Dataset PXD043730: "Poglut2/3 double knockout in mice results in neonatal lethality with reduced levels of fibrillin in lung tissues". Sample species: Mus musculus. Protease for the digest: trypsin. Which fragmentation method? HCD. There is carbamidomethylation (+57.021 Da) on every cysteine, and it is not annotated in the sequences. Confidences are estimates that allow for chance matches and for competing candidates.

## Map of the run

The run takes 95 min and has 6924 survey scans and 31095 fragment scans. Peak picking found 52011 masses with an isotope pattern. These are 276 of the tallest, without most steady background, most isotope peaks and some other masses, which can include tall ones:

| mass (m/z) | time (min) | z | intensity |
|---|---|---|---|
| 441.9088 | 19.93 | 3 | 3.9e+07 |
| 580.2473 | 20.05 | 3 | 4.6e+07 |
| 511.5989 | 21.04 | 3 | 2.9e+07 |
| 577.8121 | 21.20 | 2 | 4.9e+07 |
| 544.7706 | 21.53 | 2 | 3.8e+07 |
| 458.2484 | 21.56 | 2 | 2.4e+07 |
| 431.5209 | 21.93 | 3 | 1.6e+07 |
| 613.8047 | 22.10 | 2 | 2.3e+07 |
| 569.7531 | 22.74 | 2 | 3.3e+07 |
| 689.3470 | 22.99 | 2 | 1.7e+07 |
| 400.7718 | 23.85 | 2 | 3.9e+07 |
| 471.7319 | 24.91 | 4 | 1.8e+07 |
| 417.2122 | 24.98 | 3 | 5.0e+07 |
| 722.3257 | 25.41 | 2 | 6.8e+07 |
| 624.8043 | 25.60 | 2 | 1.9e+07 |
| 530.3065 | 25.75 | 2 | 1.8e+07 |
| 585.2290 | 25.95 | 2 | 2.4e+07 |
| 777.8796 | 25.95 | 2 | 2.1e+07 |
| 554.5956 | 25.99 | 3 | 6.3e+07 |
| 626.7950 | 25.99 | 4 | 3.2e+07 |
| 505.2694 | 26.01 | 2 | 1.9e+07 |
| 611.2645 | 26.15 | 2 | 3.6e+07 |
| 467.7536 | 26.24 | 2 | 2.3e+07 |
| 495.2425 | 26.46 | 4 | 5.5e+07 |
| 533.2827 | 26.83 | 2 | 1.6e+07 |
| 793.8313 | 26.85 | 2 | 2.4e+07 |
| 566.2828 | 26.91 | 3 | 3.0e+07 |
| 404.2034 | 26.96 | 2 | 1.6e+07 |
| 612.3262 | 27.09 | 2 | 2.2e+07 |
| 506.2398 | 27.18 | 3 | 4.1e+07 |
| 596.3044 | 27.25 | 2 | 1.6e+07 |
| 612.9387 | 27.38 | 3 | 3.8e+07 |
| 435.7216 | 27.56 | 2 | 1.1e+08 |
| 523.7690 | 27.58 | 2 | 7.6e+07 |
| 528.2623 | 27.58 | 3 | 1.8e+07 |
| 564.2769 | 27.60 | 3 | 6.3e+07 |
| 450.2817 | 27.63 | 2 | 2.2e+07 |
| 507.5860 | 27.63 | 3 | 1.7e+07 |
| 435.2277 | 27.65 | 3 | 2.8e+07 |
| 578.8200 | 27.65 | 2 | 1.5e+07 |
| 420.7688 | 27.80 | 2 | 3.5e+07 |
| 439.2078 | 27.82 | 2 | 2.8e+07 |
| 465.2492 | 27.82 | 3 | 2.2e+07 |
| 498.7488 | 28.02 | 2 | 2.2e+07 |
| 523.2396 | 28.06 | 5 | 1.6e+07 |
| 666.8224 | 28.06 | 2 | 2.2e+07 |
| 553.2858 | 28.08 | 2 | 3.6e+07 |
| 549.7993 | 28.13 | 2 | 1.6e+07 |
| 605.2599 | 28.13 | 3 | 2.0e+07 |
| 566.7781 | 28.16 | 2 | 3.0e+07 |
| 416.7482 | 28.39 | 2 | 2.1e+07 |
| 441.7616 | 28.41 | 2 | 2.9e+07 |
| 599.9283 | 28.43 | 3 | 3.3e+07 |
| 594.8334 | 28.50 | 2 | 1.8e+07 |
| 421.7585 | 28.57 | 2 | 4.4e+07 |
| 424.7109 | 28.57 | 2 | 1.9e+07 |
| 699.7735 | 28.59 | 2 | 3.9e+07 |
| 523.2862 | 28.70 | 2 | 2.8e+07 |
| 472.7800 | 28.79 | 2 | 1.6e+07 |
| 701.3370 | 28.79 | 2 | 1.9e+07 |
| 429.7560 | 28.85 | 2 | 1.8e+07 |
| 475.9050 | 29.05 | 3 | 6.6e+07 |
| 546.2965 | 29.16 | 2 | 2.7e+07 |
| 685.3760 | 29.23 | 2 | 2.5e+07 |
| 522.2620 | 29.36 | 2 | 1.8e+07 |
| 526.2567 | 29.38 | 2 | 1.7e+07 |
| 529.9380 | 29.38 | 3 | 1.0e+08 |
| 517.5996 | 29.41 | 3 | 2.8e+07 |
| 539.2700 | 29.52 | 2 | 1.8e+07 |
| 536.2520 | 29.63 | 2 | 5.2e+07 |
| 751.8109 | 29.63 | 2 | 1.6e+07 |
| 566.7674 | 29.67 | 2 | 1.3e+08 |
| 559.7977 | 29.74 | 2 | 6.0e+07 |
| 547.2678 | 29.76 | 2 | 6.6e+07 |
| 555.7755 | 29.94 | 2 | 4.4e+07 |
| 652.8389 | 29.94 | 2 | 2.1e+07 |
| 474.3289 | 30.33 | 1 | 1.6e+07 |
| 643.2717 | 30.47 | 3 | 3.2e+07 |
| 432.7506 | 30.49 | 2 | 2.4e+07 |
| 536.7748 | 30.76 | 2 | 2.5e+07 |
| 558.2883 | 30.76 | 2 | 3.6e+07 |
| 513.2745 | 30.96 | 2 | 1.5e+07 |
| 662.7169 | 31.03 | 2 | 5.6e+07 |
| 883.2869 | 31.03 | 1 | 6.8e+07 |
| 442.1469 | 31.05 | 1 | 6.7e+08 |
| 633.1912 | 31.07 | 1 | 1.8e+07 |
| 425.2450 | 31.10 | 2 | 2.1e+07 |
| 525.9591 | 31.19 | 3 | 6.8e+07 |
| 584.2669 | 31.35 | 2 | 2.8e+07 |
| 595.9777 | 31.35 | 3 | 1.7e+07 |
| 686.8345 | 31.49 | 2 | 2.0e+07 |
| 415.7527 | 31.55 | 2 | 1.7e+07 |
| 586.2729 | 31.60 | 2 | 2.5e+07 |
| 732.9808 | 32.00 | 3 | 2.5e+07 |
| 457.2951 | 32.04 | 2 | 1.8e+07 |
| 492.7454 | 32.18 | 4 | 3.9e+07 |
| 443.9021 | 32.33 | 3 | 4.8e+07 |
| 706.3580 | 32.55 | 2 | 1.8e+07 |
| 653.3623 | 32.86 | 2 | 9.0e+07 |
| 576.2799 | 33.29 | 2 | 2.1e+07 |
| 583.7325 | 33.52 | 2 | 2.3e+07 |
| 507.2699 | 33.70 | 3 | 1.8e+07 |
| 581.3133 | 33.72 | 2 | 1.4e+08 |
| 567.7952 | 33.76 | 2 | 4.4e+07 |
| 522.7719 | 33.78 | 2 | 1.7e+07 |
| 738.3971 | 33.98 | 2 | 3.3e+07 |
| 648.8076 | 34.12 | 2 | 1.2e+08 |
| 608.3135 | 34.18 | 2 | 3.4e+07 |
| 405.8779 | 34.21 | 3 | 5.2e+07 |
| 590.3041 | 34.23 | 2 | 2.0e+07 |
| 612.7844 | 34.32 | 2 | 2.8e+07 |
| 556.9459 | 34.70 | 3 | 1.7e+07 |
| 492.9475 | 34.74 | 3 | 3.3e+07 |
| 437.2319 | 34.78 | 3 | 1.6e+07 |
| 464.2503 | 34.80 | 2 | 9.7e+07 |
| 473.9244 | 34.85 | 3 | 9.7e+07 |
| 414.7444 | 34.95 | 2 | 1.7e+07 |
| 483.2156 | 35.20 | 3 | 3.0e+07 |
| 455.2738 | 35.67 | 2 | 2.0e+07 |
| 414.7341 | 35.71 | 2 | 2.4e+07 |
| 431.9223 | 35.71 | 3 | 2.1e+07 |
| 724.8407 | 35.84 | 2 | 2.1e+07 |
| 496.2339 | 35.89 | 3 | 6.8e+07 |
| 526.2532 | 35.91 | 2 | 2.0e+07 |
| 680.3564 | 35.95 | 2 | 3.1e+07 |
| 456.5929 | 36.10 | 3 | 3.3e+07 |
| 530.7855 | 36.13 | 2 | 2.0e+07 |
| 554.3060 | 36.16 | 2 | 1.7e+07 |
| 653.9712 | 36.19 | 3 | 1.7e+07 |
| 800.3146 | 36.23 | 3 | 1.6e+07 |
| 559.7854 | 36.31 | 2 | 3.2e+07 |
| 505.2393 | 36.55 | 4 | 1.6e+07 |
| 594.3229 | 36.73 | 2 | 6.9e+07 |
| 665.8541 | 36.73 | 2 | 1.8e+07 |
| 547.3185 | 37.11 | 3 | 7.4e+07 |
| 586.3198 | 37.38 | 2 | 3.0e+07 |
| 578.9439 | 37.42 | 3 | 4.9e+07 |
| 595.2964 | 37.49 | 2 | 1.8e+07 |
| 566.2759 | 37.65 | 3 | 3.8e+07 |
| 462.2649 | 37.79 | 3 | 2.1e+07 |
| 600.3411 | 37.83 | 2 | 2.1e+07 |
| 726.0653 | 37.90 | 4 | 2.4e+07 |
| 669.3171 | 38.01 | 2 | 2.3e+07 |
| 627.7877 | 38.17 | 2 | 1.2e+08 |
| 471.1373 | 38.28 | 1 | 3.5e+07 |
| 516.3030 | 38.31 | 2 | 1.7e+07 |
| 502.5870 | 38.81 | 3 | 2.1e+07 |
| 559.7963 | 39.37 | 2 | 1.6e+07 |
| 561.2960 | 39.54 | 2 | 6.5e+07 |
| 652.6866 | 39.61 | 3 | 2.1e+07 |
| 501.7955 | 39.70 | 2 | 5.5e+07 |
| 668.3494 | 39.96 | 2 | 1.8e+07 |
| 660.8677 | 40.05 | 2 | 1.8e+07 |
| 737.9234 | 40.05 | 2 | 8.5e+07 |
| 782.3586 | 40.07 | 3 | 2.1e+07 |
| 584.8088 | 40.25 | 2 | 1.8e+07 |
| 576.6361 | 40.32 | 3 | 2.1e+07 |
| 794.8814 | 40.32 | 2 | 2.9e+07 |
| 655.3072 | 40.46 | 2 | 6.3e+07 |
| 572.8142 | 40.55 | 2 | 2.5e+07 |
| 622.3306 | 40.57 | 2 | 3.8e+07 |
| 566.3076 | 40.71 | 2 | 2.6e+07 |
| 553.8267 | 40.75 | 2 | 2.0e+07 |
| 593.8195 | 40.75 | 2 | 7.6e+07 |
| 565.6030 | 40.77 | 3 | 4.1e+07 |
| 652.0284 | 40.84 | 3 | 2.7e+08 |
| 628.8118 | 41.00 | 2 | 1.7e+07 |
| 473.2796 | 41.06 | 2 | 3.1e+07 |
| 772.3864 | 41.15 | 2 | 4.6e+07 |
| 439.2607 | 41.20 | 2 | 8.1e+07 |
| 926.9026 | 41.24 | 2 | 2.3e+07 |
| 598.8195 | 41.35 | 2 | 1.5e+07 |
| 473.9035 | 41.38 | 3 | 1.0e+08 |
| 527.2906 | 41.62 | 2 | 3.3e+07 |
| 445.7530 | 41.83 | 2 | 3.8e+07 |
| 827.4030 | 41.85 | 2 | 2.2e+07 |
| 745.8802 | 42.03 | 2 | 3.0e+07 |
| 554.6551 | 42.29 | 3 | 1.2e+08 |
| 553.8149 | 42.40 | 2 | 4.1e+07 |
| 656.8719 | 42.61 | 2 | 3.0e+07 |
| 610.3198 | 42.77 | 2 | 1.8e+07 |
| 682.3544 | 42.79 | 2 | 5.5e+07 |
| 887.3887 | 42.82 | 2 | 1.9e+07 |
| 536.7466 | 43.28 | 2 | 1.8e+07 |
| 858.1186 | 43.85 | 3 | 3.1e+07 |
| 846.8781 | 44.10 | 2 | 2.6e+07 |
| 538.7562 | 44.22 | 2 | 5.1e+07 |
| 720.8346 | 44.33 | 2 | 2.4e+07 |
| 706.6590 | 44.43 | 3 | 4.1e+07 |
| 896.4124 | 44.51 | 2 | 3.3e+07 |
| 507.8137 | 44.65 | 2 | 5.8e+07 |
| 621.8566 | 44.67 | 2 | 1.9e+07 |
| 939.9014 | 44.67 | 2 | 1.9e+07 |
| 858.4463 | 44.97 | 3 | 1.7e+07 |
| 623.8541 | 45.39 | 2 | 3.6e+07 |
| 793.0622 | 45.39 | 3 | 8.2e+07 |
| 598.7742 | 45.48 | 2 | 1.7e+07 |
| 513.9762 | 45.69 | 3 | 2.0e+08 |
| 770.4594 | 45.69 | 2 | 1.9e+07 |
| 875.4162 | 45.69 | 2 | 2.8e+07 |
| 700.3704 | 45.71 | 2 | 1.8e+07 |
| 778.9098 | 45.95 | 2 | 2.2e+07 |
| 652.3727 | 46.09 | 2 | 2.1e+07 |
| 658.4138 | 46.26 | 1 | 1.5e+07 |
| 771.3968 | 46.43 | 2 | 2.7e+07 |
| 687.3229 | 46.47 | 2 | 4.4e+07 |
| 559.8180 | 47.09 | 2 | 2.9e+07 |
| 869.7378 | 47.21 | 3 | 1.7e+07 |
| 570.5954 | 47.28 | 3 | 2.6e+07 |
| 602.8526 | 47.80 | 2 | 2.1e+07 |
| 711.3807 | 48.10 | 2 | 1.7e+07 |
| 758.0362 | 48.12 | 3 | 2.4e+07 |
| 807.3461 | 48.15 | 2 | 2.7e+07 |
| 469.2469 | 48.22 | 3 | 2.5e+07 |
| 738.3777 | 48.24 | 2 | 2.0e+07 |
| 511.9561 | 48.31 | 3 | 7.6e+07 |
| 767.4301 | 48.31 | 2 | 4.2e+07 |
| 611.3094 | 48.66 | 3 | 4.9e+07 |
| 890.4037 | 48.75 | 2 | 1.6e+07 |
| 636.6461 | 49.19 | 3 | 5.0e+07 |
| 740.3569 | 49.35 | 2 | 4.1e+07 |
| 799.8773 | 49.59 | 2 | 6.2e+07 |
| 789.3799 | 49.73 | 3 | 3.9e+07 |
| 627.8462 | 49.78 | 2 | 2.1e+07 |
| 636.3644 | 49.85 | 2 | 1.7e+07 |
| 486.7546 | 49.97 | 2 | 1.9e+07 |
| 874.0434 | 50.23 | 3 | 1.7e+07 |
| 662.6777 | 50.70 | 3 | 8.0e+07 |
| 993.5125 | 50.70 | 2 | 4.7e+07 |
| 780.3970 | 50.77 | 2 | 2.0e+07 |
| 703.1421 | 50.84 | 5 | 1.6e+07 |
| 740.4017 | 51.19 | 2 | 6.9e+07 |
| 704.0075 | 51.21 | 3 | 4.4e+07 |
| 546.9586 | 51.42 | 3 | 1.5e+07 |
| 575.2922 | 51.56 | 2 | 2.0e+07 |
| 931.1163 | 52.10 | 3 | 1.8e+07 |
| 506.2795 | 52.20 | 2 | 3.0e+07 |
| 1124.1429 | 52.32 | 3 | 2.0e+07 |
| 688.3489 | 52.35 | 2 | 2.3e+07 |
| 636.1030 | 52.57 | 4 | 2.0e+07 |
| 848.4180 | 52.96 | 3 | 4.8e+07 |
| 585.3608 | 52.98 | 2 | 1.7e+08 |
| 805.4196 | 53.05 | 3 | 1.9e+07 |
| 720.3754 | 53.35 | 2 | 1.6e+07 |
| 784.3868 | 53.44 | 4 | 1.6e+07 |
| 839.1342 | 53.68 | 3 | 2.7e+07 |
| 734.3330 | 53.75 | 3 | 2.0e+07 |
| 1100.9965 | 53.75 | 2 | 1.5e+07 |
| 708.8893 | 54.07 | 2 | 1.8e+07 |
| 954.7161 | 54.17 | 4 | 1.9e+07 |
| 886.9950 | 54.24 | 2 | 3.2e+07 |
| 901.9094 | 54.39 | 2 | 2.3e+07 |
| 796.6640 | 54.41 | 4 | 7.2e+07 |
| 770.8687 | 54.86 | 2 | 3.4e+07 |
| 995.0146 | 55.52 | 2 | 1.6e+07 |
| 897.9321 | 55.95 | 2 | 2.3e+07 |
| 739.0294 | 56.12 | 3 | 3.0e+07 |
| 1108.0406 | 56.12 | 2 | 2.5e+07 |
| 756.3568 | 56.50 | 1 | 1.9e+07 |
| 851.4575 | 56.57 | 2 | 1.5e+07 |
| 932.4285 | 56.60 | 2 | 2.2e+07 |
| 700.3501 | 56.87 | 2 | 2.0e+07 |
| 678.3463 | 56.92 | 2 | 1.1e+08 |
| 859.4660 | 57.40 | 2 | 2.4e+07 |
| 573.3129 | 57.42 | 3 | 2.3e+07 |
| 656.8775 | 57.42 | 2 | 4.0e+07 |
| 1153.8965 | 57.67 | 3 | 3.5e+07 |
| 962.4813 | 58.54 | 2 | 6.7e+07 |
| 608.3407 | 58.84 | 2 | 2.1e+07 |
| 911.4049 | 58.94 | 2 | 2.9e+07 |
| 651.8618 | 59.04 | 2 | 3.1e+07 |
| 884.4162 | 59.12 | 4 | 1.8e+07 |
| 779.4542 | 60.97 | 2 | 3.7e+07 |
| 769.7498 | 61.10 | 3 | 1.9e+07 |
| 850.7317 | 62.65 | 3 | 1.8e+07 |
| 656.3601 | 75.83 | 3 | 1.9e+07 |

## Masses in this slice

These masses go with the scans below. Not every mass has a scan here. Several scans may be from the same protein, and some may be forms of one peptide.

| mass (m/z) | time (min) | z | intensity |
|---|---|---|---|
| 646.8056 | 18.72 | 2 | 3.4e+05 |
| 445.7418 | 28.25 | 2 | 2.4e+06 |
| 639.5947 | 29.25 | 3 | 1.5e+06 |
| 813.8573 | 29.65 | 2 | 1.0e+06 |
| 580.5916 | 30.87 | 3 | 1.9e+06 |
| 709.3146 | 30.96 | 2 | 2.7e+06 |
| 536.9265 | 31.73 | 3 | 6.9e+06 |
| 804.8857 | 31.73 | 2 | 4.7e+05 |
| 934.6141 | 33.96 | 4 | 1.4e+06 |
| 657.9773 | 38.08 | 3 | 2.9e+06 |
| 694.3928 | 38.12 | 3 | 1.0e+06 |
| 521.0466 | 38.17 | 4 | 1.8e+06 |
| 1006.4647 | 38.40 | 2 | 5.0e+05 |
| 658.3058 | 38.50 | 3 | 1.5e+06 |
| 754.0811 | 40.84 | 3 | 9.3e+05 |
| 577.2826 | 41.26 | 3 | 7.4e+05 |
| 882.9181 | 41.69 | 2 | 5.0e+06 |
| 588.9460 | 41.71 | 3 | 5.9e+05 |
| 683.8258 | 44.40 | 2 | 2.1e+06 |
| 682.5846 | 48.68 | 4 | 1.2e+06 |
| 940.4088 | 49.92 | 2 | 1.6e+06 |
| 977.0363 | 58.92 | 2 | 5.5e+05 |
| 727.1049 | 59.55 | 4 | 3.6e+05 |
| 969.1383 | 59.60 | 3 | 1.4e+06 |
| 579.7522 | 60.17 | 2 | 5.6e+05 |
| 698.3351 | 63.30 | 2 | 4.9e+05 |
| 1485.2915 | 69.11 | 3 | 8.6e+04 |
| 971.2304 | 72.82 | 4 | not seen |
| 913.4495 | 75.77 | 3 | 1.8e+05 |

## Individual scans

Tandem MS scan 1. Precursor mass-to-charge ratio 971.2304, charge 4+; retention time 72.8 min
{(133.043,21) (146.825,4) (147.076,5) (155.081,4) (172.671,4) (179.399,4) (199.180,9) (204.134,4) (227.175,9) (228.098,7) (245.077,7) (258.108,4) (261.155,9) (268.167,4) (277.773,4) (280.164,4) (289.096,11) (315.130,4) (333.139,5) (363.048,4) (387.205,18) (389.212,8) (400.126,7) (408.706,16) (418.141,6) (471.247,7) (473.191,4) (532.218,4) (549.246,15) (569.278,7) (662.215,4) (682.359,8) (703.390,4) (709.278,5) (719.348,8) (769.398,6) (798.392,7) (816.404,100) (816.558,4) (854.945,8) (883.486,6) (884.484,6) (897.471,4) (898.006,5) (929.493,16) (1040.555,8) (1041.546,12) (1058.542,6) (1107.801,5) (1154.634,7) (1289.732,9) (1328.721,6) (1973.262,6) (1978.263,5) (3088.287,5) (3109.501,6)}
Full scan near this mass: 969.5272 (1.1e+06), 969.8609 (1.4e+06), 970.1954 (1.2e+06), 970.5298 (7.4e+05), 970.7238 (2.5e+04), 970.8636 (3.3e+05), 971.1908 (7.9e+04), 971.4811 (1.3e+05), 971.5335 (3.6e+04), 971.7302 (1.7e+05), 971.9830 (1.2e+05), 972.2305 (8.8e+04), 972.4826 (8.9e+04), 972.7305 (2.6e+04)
Proposed peptide: ILCPGGEGFRPNPITVILEDIDECQELPGLCQGGK (very likely, 90%)
From: Fibrillin-1 (Fbn1, Q61554)
Identified fragments:
133.043: Imm-C(cam)
155.081: PG internal
199.180: a2
204.134: y2
227.175: b2
245.077: ED internal
258.108: QE internal
261.155: y3
268.167: LPG internal
289.096: CQ internal
387.205: b3
389.212: y4
400.126: ECQ-H2O internal
408.706: y8++
418.141: ECQ internal
471.247: ILED internal
473.191: EDID internal
532.218: y5-NH3
549.246: y5
719.348: y7
816.404: y8
854.945: b16++
929.493: y9
1058.542: y10

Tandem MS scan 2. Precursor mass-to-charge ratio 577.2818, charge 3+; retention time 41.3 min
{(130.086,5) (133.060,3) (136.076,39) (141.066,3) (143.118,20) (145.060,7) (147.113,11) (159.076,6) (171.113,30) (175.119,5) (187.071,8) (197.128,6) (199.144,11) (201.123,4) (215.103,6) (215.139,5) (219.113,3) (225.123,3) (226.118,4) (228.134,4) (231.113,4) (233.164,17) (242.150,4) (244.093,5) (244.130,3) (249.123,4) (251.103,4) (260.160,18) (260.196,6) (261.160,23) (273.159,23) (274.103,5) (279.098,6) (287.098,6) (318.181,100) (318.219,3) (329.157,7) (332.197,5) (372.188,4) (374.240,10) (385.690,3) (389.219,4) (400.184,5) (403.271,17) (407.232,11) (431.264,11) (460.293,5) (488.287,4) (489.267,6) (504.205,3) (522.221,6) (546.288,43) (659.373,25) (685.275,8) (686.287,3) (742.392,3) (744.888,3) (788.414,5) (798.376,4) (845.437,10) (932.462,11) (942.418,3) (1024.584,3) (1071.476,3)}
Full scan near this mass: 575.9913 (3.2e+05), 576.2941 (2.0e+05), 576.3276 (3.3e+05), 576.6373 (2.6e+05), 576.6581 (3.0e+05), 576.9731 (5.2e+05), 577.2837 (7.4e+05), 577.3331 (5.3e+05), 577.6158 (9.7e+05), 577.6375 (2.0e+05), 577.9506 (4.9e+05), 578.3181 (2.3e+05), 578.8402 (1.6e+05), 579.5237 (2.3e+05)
Proposed peptide: YDKDYLSGELGDNLK (near certain, 99%)
From: Fibrillin-1 (Fbn1, Q61554)
Identified fragments:
130.086: y1-NH3
136.076: Imm-Y
147.113: y1
251.103: a2
260.196: y2
274.103: SGE internal
279.098: b2
287.098: GDN internal
374.240: y3
400.184: LGDN internal
489.267: y4
504.205: b4-H2O
522.221: b4
546.288: y5
659.373: y6
685.275: b5
788.414: y7
798.376: b6
845.437: y8
932.462: y9
942.418: b8
1071.476: b9

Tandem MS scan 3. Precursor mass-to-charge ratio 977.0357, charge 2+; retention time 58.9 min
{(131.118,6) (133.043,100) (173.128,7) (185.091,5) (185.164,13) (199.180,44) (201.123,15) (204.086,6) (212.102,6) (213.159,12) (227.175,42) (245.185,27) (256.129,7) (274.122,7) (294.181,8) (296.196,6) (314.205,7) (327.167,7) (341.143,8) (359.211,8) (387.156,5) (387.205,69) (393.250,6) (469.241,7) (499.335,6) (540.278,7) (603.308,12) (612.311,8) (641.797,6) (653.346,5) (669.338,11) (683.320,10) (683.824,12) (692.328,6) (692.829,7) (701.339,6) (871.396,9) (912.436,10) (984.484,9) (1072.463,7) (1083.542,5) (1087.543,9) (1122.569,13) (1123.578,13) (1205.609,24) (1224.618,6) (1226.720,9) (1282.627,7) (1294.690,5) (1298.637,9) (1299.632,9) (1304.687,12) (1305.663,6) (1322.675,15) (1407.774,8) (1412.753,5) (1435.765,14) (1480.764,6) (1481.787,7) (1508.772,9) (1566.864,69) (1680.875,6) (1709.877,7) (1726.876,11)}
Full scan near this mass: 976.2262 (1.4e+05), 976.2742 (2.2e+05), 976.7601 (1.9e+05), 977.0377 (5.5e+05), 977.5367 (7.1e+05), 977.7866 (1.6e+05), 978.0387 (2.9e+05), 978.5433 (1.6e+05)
Proposed peptide: ILCPGGEGFRPNPITVIL (likely, 80%)
From: Fibrillin-1 (Fbn1, Q61554), if the peptide is right
Identified fragments:
133.043: Imm-C(cam)
199.180: a2
212.102: PGG internal
227.175: b2
245.185: y2
296.196: ITV-H2O internal
314.205: ITV internal
341.143: PGGE internal
359.211: a3
387.205: b3
1087.543: b10
1226.720: y11
1298.637: b12
1299.632: b12 iso1
1480.764: a14
1508.772: b14
1566.864: y15
1709.877: y16-NH3
1726.876: y16

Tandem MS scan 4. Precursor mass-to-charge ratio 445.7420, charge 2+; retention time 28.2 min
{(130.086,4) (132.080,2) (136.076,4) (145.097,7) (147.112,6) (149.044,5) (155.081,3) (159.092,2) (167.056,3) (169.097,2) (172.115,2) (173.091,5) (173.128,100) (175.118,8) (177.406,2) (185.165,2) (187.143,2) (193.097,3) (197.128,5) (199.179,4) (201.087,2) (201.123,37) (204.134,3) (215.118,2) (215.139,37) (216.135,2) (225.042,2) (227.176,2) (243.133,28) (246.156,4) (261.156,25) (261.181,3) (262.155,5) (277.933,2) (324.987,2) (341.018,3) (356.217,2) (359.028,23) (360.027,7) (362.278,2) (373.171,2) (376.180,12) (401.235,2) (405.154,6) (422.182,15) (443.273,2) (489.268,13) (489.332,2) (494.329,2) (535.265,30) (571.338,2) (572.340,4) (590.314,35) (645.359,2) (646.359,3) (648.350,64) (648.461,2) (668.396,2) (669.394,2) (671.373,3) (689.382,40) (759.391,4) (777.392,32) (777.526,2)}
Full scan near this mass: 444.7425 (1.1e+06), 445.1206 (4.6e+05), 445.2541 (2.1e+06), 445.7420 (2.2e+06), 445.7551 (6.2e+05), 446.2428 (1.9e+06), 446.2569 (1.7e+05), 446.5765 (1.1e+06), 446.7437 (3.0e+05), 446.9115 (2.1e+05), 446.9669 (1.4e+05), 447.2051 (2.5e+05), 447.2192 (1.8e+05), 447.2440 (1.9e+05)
Proposed peptide: IEIICSR (near certain, 98%)
From: Annexin A2 (Anxa2, P07356) (or a close relative)
Identified fragments:
175.118: y1
215.139: a2
243.133: b2
356.217: b3
405.154: y3-NH3
422.182: y3
535.265: y4
648.350: y5
777.392: y6

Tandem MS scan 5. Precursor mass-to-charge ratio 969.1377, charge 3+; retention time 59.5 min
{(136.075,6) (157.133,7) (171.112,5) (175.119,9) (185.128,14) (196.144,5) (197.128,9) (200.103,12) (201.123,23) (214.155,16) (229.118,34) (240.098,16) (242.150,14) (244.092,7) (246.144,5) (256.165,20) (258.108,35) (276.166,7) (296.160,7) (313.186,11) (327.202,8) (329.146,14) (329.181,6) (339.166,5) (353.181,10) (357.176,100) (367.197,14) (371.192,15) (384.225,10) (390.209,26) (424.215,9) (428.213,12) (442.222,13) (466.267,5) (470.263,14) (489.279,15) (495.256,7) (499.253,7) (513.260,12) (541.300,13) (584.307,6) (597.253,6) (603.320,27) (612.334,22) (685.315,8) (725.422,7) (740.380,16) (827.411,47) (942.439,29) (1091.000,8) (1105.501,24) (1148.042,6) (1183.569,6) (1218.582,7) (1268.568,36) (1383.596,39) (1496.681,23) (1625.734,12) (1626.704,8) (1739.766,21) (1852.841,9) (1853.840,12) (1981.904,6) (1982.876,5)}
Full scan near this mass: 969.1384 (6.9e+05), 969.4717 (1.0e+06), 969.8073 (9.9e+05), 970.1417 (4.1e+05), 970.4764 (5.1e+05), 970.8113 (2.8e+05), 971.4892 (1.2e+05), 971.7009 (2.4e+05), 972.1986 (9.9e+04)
Proposed peptide: VEQIAAIAQELNELDYYDSHNVNTR (near certain, 99%)
From: Alpha-actinin-4 (Actn4, P57780)
Identified fragments:
136.075: Imm-Y
157.133: IA-CO internal
175.119: y1
185.128: IA internal
200.103: AQ internal
201.123: a2
214.155: QI-CO internal
229.118: b2
240.098: EQ-H2O internal
242.150: QI internal
244.092: NE internal
256.165: IAA internal
258.108: EQ internal
276.166: y2
313.186: QIA internal
327.202: AAIA internal
329.146: AQE internal
329.181: a3
339.166: b3-H2O
353.181: EQI-H2O internal
357.176: b3
371.192: EQI internal
384.225: QIAA internal
390.209: y3
470.263: b4
489.279: y4
541.300: b5
603.320: y5
612.334: b6
725.422: b7
740.380: y6
827.411: y7
942.439: y8
1091.000: y18++
1105.501: y9
1218.582: y21++
1268.568: y10
1383.596: y11
1496.681: y12
1625.734: y13
1739.766: y14
1852.841: y15
1853.840: y15 iso1
1981.904: y16

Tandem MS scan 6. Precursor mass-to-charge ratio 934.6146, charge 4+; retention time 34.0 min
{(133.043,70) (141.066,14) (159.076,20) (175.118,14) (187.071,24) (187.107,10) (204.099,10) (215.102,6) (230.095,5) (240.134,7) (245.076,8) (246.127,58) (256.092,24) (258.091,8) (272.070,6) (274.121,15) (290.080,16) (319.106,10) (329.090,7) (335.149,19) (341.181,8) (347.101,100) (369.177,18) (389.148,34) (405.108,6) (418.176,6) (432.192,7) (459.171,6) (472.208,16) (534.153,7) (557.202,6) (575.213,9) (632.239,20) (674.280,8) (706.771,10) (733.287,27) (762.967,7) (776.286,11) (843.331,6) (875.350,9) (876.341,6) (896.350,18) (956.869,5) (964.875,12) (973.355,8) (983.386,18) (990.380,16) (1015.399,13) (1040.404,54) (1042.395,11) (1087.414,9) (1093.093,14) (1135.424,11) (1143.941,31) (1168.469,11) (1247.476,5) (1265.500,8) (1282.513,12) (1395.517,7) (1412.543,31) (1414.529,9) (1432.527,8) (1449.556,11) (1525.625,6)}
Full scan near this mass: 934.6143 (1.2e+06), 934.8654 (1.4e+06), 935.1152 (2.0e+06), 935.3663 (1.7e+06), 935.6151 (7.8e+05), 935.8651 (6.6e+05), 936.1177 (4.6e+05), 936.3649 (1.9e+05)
Proposed peptide: not identified

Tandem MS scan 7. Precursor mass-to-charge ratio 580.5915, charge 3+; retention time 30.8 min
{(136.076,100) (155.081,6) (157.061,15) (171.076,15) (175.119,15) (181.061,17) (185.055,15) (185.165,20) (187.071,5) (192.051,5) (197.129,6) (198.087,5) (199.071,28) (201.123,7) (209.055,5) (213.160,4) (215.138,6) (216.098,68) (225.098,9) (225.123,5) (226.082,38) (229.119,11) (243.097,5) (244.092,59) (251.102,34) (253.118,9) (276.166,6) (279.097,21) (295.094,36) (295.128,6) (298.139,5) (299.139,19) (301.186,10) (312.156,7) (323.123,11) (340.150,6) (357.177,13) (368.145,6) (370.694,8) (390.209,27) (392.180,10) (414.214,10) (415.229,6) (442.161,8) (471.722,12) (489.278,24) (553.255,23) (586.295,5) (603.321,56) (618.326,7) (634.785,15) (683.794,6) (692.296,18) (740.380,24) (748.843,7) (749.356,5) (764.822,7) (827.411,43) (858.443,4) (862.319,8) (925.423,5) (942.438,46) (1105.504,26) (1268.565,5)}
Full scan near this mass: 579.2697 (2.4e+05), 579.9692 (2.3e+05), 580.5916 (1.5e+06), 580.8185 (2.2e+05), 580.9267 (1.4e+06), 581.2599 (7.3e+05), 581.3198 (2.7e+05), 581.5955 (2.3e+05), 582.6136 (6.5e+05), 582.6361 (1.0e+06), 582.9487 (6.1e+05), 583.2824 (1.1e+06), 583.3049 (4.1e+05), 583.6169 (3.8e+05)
Relative to scan 5, this peptide measures about 1165.64 Da lighter. Shared peaks include scan 5's y3, y4, y5, y6, y7, y8, y9 and y10.
Proposed peptide: NELDYYDSHNVNTR (near certain, 99%)
From: Alpha-actinin-4 (Actn4, P57780)
Identified fragments:
136.076: Imm-Y
175.119: y1
201.123: LD-CO internal
216.098: a2
225.098: SH internal
226.082: b2-H2O
229.119: LD internal
244.092: b2
251.102: DY-CO internal
276.166: y2
279.097: DY internal
340.150: b3-NH3
357.177: b3
370.694: y6++
390.209: y3
392.180: LDY internal
414.214: y7++
442.161: DYY internal
471.722: y8++
489.278: y4
553.255: y9++
586.295: y5-NH3
603.321: y5
634.785: y10++
692.296: y11++
740.380: y6
748.843: y12++
827.411: y7
942.438: y8
1105.504: y9
1268.565: y10

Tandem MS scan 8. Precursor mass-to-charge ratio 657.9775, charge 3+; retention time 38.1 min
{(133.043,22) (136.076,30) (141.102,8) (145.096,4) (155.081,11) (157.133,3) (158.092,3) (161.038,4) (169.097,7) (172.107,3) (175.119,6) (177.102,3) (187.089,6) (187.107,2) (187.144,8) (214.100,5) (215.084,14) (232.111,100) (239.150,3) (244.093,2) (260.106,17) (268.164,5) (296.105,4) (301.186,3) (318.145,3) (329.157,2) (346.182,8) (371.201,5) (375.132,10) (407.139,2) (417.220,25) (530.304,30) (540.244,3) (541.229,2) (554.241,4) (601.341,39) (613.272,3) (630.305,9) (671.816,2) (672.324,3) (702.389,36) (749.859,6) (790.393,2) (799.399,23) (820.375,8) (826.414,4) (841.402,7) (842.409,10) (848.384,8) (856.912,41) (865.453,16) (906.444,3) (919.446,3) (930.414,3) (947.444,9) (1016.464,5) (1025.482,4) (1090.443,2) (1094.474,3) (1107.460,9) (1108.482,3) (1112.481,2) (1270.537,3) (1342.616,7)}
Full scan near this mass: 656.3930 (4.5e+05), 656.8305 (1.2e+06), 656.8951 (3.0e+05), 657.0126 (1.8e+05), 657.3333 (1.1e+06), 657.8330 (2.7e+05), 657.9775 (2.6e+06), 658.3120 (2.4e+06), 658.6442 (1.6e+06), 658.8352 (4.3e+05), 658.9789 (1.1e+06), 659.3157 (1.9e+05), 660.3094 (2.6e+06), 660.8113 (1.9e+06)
Proposed peptide: CVDVRPGYCYTALANGR (near certain, 99%)
From: Fibrillin-1 (Fbn1, Q61554)
Identified fragments:
133.043: a1
136.076: Imm-Y
155.081: PG internal
158.092: y1-NH3
175.119: y1
232.111: a2
260.106: b2
318.145: PGY internal
329.157: y3-NH3
346.182: y3
371.201: DVR internal
375.132: b3
417.220: y4
530.304: y5
554.241: b9++
601.341: y6
613.272: b5-NH3
630.305: b5
671.816: y12++
702.389: y7
749.859: y13++
790.393: y14-H2O++
799.399: y14++
856.912: y15++
865.453: y8
906.444: y16++
919.446: a8
930.414: b8-NH3
947.444: b8
1025.482: y9
1090.443: b9-NH3
1107.460: b9
1270.537: b10
1342.616: y12

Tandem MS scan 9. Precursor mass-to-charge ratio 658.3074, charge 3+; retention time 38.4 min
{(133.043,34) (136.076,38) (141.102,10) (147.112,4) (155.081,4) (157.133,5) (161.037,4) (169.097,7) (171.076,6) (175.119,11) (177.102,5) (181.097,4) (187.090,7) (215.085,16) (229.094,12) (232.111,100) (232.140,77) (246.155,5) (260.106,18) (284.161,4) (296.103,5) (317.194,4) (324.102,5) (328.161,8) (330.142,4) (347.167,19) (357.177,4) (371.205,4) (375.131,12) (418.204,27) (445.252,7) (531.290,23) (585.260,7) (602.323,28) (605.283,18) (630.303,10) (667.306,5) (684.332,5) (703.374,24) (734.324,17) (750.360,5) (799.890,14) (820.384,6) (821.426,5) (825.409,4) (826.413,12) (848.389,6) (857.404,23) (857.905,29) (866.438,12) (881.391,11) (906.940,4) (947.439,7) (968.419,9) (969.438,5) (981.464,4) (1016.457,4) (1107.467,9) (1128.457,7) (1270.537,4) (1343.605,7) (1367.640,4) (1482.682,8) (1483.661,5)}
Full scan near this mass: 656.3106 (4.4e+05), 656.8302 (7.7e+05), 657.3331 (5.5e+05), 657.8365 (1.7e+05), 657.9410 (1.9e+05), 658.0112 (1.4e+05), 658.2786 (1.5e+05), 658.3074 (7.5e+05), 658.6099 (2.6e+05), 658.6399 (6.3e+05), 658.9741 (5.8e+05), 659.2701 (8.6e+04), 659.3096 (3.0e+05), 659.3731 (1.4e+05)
Against scan 8, this peptide measures about 0.99 Da heavier. Shared peaks include that scan's b2, b3, b5, b8, b9, b10 and y1. Moved by the same mass: that scan's y3 to 347.167, y4 to 418.204, y5 to 531.290, y6 to 602.323, y7 to 703.374.
Proposed peptide: CVDVRPGYCYTALAN[+0.9840]GR (near certain, 99%)
From: Fibrillin-1 (Fbn1, Q61554)
Identified fragments:
133.043: a1
136.076: Imm-Y
155.081: PG internal
175.119: y1
232.111: a2
232.140: y2
260.106: b2
324.102: YC internal
330.142: y3-NH3
347.167: y3
357.177: LAN[+0.9840]G internal
371.205: DVR internal
375.131: b3
418.204: y4
531.290: y5
602.323: y6
630.303: b5
703.374: y7
750.360: y13++
799.890: y14++
848.389: y15-H2O++
857.404: y15++
857.905: y15++ iso1
866.438: y8
906.940: y16++
947.439: b8
1107.467: b9
1270.537: b10
1343.605: y12
1482.682: y13-NH3

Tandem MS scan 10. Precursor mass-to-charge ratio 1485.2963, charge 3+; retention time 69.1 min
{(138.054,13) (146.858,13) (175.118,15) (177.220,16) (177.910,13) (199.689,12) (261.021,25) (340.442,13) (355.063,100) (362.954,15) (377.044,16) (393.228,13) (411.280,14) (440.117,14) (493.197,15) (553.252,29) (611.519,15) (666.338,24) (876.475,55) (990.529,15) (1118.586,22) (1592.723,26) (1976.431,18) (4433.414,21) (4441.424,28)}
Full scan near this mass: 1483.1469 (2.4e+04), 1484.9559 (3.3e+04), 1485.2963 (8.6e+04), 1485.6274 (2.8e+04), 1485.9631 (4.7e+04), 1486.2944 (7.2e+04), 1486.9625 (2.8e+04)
Proposed peptide: NVIGGFECTCEEGFEPGPMMTCEDINECAQNPLLCAFR as its M+1 isotope (toss-up, 55%)
From: Fibrillin-1 (Fbn1, Q61554), if the peptide is right
Identified fragments:
175.118: y1
393.228: y3
553.252: y4
666.338: y5
876.475: y7
990.529: y8
1118.586: y9
1592.723: y13

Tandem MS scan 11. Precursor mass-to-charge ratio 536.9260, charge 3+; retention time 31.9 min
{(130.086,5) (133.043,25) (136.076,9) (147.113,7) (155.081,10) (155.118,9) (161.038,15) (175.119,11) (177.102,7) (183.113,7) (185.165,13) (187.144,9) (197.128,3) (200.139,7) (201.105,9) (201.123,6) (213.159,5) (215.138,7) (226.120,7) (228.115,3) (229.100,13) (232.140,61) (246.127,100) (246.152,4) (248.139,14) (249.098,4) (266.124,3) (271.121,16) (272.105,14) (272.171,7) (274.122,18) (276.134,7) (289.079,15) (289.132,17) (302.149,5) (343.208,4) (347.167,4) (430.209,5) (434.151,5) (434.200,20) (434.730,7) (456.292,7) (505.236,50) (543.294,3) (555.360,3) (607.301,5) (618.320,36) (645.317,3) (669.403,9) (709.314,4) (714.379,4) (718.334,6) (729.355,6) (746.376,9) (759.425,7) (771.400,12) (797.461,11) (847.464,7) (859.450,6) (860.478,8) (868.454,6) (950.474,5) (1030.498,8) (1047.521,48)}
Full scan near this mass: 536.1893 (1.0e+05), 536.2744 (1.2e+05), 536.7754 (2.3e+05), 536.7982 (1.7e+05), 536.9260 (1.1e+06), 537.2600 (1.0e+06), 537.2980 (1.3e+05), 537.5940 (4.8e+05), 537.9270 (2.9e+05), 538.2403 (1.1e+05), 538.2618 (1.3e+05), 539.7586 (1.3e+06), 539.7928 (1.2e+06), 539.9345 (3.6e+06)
Proposed peptide: CICKPGFQLASDGR (near certain, 99%)
From: Fibrillin-1 (Fbn1, Q61554)
Identified fragments:
133.043: a1
155.081: PG internal
175.119: y1
232.140: y2
246.127: a2
248.139: FQ-CO internal
274.122: b2
276.134: FQ internal
289.132: CK internal
302.149: PGF internal
347.167: y3
430.209: PGFQ internal
434.151: b3
434.200: y4
505.236: y5
543.294: PGFQL internal
618.320: y6
709.314: b13-NH3++
729.355: y7-NH3
746.376: y7
950.474: y9
1030.498: y10-NH3
1047.521: y10

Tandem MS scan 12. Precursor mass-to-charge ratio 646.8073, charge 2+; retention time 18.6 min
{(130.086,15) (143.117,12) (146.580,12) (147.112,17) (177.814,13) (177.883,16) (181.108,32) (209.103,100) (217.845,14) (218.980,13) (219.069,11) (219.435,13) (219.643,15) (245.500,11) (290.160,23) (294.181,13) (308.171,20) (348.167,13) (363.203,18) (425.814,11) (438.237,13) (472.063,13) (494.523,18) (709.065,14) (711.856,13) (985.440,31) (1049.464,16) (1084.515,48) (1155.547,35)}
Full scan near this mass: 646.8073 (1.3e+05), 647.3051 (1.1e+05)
Proposed peptide: HAVCTNTAGSFK (near certain, 99%)
From: Fibrillin-1 (Fbn1, Q61554)
Identified fragments:
130.086: y1-NH3
147.112: y1
181.108: a2
209.103: b2
290.160: b3-H2O
294.181: y2
308.171: b3
363.203: y3-H2O
438.237: y4
985.440: y9
1084.515: y10
1155.547: y11

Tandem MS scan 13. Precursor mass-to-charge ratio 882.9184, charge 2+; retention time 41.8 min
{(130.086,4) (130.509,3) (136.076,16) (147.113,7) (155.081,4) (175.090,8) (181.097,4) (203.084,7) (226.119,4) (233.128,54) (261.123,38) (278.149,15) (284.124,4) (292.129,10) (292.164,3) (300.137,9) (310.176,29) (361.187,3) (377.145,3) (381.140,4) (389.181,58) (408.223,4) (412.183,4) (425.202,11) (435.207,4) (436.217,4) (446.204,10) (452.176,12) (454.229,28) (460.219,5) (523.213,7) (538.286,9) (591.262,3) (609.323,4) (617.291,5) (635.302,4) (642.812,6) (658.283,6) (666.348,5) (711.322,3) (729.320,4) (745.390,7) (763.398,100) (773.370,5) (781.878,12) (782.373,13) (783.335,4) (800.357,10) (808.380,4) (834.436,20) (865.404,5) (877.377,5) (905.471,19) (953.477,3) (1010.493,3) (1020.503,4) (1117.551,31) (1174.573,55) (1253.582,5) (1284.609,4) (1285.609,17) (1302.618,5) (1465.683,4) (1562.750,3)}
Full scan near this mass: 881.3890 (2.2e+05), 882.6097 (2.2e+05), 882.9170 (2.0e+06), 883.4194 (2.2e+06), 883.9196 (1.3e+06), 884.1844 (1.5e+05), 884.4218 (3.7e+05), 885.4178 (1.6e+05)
Proposed peptide: MAPYQGPDAAPGALDYK (near certain, 99%)
From: Alpha-actinin-4 (Actn4, P57780)
Identified fragments:
130.086: y1-NH3
136.076: Imm-Y
147.113: y1
155.081: GP internal
175.090: a2
203.084: b2
226.119: APG internal
233.128: PY-CO internal
261.123: PY internal
284.124: PDA internal
292.129: YQ internal
292.164: y2-H2O
300.137: b3
310.176: y2
389.181: PYQ internal
425.202: y3
446.204: PYQG internal
454.229: PGALD internal
460.219: APYQ internal
538.286: y4
591.262: b5
609.323: y5
617.291: PGALDY internal
642.812: y13-H2O++
658.283: PYQGPD internal
666.348: y6
745.390: y7-H2O
763.398: y7
773.370: y15-NH3++
781.878: y15++
782.373: y15++ iso1
834.436: y8
905.471: y9
1020.503: y10
1117.551: y11
1174.573: y12
1285.609: y13-NH3
1465.683: y14
1562.750: y15

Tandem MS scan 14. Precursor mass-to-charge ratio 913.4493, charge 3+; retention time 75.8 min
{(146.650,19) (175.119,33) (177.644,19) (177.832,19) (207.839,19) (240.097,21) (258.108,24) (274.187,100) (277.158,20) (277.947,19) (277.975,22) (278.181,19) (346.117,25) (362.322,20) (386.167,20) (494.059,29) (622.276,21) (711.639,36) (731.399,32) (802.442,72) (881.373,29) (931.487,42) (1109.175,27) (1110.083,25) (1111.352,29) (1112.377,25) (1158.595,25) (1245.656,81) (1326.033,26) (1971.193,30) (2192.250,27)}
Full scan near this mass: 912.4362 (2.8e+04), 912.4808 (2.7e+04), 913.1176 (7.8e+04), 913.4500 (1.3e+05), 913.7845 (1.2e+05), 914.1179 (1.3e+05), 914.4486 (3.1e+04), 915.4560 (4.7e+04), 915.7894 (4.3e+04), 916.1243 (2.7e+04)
Proposed peptide: no reliable match

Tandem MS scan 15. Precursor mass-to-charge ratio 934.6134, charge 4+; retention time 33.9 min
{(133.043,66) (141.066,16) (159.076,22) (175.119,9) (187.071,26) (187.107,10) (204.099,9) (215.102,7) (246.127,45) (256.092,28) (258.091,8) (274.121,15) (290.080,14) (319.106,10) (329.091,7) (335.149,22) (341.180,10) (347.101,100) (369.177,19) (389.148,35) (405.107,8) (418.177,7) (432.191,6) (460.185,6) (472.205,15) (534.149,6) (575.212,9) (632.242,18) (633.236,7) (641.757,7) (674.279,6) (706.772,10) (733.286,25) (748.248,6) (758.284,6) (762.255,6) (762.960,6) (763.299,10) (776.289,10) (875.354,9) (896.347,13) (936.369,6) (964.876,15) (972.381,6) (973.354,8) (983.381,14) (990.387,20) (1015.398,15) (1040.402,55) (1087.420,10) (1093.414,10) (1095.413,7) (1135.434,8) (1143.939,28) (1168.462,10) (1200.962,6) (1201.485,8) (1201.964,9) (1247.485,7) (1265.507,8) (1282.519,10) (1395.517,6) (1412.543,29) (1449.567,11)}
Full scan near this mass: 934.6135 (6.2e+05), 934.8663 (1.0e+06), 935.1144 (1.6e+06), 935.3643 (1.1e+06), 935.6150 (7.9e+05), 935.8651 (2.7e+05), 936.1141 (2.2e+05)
Proposed peptide: unassigned

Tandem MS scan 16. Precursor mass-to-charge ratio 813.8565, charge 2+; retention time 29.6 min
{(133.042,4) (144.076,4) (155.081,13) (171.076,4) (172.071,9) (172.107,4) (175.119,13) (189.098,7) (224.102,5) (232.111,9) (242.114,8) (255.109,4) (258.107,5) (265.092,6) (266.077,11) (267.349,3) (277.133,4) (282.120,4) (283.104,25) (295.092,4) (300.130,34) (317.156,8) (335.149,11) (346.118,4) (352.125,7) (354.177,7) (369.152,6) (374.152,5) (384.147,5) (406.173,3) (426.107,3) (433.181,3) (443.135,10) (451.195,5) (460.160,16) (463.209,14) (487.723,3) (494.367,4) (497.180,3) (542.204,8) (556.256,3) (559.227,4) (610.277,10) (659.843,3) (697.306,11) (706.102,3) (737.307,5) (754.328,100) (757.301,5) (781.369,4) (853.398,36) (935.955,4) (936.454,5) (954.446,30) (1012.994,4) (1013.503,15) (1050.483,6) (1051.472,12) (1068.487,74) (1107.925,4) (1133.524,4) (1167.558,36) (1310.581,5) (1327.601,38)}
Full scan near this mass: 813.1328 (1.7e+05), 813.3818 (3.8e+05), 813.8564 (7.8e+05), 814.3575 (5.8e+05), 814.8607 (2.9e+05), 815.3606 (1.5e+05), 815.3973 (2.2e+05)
Proposed peptide: NGQCVNTVGSFQCR (near certain, 99%)
From: Fibrillin-1 (Fbn1, Q61554)
Identified fragments:
133.042: Imm-C(cam)
144.076: a2
172.071: b2
175.119: y1
282.120: b3-H2O
283.104: b3-NH3
300.130: b3
335.149: y2
346.118: GQC internal
374.152: CVN internal
443.135: b4-NH3
460.160: b4
463.209: y3
542.204: b5-NH3
559.227: b5
610.277: y4
697.306: y5
737.307: y6-NH3
754.328: y6
757.301: b7-NH3
853.398: y7
954.446: y8
1050.483: y9-H2O
1051.472: y9-NH3
1068.487: y9
1167.558: y10
1327.601: y11

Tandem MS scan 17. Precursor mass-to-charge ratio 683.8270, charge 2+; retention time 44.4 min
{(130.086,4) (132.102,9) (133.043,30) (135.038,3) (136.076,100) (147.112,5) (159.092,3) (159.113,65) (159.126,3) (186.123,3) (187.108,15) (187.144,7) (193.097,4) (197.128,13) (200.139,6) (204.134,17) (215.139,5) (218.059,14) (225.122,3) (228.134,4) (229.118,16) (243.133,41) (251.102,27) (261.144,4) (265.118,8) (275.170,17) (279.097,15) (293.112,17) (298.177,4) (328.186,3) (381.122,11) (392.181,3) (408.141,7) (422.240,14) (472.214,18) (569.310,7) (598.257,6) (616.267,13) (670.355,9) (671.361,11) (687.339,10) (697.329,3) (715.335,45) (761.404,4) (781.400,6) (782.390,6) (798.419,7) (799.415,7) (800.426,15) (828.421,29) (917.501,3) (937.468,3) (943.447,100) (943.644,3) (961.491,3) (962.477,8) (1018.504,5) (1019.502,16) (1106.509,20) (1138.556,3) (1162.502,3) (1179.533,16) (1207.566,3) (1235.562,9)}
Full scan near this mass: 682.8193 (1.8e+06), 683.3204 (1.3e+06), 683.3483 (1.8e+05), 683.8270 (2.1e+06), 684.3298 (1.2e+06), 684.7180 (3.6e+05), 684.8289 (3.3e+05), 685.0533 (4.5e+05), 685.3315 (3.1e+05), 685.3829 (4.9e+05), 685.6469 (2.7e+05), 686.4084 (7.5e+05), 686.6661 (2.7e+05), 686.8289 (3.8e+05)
Proposed peptide: RAEDGSVIDYEL (near certain, 99%)
From: Annexin A2 (Anxa2, P07356)
Identified fragments:
132.102: y1
136.076: Imm-Y
159.113: SV-CO internal
187.108: SV internal
229.118: ID internal
243.133: y2-H2O
251.102: DY-CO internal
261.144: y2
265.118: YE-CO internal
279.097: DY internal
293.112: YE internal
328.186: VID internal
392.181: IDY internal
408.141: DYE internal
472.214: b4
598.257: b6-H2O
616.267: b6
687.339: a7
697.329: b7-H2O
715.335: b7
800.426: a8
828.421: b8
943.447: b9
1106.509: b10
1235.562: b11

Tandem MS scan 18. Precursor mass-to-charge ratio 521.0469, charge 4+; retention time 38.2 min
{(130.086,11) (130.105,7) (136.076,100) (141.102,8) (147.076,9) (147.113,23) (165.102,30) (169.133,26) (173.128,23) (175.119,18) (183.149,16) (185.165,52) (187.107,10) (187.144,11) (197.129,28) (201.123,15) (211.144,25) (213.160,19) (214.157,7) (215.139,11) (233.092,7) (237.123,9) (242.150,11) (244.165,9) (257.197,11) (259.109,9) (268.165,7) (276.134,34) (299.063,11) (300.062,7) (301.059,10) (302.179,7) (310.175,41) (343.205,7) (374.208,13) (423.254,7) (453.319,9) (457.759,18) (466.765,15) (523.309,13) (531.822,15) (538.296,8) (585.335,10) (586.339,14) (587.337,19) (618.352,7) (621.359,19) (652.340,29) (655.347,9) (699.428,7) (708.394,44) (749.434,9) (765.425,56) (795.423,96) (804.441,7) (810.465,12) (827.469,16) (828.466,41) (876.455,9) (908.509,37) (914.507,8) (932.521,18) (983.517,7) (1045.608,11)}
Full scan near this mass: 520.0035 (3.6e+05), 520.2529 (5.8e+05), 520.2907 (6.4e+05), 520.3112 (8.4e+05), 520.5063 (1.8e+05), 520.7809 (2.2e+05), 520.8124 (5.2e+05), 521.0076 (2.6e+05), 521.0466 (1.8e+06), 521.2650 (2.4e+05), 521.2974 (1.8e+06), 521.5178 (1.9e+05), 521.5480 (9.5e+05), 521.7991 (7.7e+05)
Proposed peptide: KKPVAGTYSLQISSTPLYK (near certain, 99%)
From: Fibrillin-1 (Fbn1, Q61554)
Identified fragments:
130.086: y1-NH3
136.076: Imm-Y
147.076: y2-NH3++
147.113: y1
169.133: PV-CO internal
173.128: SL-CO internal
183.149: PL-CO internal
197.129: PV internal
201.123: SL internal
211.144: PL internal
214.157: LQ-CO internal
242.150: LQ internal
257.197: b2
268.165: PVA internal
302.179: y5-H2O++
310.175: y2
374.208: PLY internal
423.254: y3
453.319: b4
457.759: b9-H2O++
466.765: b9++
523.309: b10++
587.337: b11++
621.359: y5
708.394: y6
795.423: y7
827.469: b8-H2O
828.466: b8-NH3
908.509: y8
914.507: b9-H2O
932.521: b9
1045.608: b10

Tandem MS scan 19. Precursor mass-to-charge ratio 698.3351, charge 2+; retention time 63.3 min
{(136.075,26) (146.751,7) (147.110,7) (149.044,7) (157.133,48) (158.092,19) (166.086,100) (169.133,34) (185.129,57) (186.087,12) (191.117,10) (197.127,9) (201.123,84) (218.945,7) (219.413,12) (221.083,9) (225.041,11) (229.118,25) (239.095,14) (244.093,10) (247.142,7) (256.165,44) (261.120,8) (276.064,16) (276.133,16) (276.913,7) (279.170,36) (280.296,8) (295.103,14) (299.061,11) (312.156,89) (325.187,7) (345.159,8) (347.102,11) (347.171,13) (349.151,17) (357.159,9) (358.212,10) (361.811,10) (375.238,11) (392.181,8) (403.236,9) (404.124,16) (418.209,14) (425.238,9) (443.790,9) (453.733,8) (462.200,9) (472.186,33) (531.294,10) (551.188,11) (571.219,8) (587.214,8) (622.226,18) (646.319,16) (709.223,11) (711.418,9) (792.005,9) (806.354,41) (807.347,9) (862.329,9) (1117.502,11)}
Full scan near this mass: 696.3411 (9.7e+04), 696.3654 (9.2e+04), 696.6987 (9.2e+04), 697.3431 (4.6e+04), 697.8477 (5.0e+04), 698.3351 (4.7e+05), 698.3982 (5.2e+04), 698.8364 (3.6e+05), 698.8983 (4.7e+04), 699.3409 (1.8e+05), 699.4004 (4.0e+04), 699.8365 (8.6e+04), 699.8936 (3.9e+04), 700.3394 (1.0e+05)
Proposed peptide: AIAFQDCPVDLF (near certain, 99%)
From: Collagen alpha-1(VI) chain (Col6a1, Q04857)
Identified fragments:
157.133: a2
166.086: y1
185.129: b2
256.165: b3
279.170: y2
312.156: PVD internal
347.171: AFQ internal
357.159: CPV internal
375.238: a4
403.236: b4
404.124: QDC internal
425.238: PVDL internal
462.200: AFQD internal
472.186: DCPV internal
531.294: b5
551.188: FQDC internal
646.319: b6
806.354: b7
1117.502: b10

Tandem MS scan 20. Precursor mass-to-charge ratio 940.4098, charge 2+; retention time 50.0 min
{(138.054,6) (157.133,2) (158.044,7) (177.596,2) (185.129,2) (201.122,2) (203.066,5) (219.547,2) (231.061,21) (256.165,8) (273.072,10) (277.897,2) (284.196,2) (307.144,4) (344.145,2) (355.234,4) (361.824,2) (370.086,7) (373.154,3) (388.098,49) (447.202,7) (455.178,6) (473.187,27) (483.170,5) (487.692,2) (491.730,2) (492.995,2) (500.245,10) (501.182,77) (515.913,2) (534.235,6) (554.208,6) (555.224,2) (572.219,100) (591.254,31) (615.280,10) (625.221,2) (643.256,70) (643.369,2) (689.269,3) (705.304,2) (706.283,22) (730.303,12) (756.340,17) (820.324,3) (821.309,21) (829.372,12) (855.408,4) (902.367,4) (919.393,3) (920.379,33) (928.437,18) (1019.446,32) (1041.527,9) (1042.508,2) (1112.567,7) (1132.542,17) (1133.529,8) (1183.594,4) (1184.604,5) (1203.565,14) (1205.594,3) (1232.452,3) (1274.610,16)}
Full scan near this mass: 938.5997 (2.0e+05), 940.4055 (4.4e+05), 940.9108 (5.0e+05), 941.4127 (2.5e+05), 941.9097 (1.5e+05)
Proposed peptide: unknown

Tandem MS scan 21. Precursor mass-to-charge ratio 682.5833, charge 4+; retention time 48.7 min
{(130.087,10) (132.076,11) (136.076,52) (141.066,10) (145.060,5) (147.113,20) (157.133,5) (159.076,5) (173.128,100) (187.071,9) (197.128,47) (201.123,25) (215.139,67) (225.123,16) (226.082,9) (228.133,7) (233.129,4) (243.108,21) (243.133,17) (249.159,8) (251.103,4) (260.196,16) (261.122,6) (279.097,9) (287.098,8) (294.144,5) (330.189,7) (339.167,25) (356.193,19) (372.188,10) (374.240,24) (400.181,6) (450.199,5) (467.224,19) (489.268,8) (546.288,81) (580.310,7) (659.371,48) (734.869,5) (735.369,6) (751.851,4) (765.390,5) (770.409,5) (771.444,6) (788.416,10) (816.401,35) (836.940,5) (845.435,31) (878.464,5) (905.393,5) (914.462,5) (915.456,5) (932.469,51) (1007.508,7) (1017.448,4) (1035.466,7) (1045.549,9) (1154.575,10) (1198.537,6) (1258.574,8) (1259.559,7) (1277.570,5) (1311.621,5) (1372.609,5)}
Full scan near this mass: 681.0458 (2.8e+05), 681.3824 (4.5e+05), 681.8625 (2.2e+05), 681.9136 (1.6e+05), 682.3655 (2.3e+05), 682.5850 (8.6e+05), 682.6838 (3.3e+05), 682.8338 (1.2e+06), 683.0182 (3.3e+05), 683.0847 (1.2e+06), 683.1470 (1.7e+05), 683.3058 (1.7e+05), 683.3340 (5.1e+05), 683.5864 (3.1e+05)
Compared with scan 2, the neutral mass is about 997.48 Da heavier. The peaks in common include that scan's y2, y3, y4, y5, y6, y7, y8 and y9.
Proposed peptide: ELNQLEDRYDKDYLSGELGDNLK (near certain, 99%)
From: Fibrillin-1 (Fbn1, Q61554)
Identified fragments:
130.087: y1-NH3
136.076: Imm-Y
145.060: SG internal
147.113: y1
159.076: GE-CO internal
173.128: LS-CO internal
187.071: GE internal
201.123: LS internal
215.139: a2
225.123: b2-H2O
228.133: LN internal
243.108: NQ internal
243.133: b2
251.103: YD-CO internal
260.196: y2
279.097: YD internal
287.098: GDN internal
330.189: y6++
339.167: b3-H2O
356.193: LNQ internal
374.240: y3
400.181: LGDN internal
467.224: b4-H2O
489.268: y4
546.288: y5
580.310: b5-H2O
659.371: y6
770.409: y7-H2O
788.416: y7
845.435: y8
914.462: y9-H2O
932.469: y9
1045.549: y10
1258.574: b10-H2O
1259.559: b10-NH3

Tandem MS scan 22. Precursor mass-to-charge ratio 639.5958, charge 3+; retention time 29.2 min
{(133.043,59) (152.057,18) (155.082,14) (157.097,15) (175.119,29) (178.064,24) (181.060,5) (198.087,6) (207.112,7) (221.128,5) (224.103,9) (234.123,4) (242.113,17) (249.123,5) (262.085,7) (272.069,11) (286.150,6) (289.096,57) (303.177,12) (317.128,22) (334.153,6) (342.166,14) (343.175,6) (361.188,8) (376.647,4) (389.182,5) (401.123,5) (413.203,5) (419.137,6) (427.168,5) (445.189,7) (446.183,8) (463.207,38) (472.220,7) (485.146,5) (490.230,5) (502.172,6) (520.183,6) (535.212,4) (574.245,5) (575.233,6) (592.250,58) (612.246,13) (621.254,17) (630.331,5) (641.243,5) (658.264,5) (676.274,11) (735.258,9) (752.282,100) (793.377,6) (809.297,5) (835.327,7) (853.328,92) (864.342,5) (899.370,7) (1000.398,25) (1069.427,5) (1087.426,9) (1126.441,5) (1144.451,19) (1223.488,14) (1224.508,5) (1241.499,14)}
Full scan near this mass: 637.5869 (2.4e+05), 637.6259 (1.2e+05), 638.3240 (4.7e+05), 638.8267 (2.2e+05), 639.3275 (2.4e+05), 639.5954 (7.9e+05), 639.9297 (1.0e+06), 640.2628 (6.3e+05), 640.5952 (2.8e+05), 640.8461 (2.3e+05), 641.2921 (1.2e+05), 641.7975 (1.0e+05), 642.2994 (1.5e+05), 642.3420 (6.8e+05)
Proposed peptide: unknown

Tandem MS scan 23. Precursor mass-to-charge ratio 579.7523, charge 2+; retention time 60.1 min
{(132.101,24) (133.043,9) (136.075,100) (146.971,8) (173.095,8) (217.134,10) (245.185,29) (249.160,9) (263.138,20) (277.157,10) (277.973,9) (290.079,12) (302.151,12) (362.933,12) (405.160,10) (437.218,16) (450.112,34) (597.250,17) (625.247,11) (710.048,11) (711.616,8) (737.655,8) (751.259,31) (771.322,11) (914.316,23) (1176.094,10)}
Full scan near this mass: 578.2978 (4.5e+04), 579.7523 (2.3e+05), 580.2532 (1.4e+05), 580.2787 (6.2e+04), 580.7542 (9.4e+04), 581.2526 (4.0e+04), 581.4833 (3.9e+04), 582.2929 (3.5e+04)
Proposed peptide: CECPFGYIL (near certain, 99%)
From: Fibrillin-1 (Fbn1, Q61554)
Identified fragments:
132.101: y1
133.043: a1
136.075: Imm-Y
245.185: y2
249.160: YI-CO internal
277.157: YI internal
290.079: b2
302.151: PFG internal
405.160: CPF internal
450.112: b3
751.259: b6
914.316: b7

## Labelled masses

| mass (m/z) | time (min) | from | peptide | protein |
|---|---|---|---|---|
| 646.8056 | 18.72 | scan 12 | HAVCTNTAGSFK | Fbn1 |
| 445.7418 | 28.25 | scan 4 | IEIICSR | Anxa2 (or a close relative) |
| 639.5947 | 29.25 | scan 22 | unassigned | - |
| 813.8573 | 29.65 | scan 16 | NGQCVNTVGSFQCR | Fbn1 |
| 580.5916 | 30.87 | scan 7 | NELDYYDSHNVNTR | Actn4 |
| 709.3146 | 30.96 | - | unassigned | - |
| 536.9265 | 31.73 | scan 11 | CICKPGFQLASDGR | Fbn1 |
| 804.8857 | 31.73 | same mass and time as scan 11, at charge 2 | CICKPGFQLASDGR | Fbn1 |
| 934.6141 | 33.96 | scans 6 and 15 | unassigned | - |
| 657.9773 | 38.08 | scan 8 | CVDVRPGYCYTALANGR | Fbn1 |
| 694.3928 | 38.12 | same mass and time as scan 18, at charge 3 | KKPVAGTYSLQISSTPLYK | Fbn1 |
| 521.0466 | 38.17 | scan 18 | KKPVAGTYSLQISSTPLYK | Fbn1 |
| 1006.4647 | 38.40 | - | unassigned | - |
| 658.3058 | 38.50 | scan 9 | CVDVRPGYCYTALAN[+0.9840]GR | Fbn1 |
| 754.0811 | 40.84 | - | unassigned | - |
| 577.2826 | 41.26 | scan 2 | YDKDYLSGELGDNLK | Fbn1 |
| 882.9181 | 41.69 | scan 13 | MAPYQGPDAAPGALDYK | Actn4 |
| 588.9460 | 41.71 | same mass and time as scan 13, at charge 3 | MAPYQGPDAAPGALDYK | Actn4 |
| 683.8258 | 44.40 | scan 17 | RAEDGSVIDYEL | Anxa2 |
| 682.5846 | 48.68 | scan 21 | ELNQLEDRYDKDYLSGELGDNLK | Fbn1 |
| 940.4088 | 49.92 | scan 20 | unassigned | - |
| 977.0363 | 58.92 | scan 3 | ILCPGGEGFRPNPITVIL (uncertain) | Fbn1, if the peptide is right |
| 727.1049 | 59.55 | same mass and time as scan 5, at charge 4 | VEQIAAIAQELNELDYYDSHNVNTR | Actn4 |
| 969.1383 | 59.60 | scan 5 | VEQIAAIAQELNELDYYDSHNVNTR | Actn4 |
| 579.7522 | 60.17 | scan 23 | CECPFGYIL | Fbn1 |
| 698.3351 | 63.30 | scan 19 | AIAFQDCPVDLF | Col6a1 |
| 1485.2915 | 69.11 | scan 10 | NVIGGFECTCEEGFEPGPMMTCEDINECAQNPLLCAFR as its M+1 isotope (uncertain) | Fbn1, if the peptide is right |
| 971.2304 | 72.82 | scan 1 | ILCPGGEGFRPNPITVILEDIDECQELPGLCQGGK | Fbn1 |
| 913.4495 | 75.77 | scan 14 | unassigned | - |

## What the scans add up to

- Scans 1, 2, 8, 9, 11, 12, 16, 18, 21 and 23: 9 peptides of Fibrillin-1 (Fbn1, Q61554). These scans cover residues 328-344, 598-611, 1338-1349, 1589-1623, 1946-1959, 2153-2161, 2822-2840 and 2843-2865 of its 2873 residues. Scans 3 and 10 may belong here too.
- Scans 4 and 17: 2 peptides of Annexin A2 (Anxa2, P07356). These scans cover residues 129-135 and 179-190 of its 339 residues. 1 of the peptides could also come from a close relative.
- Scans 5, 7 and 13: 3 peptides of Alpha-actinin-4 (Actn4, P57780). These scans cover residues 471-495 and 884-900 of its 912 residues.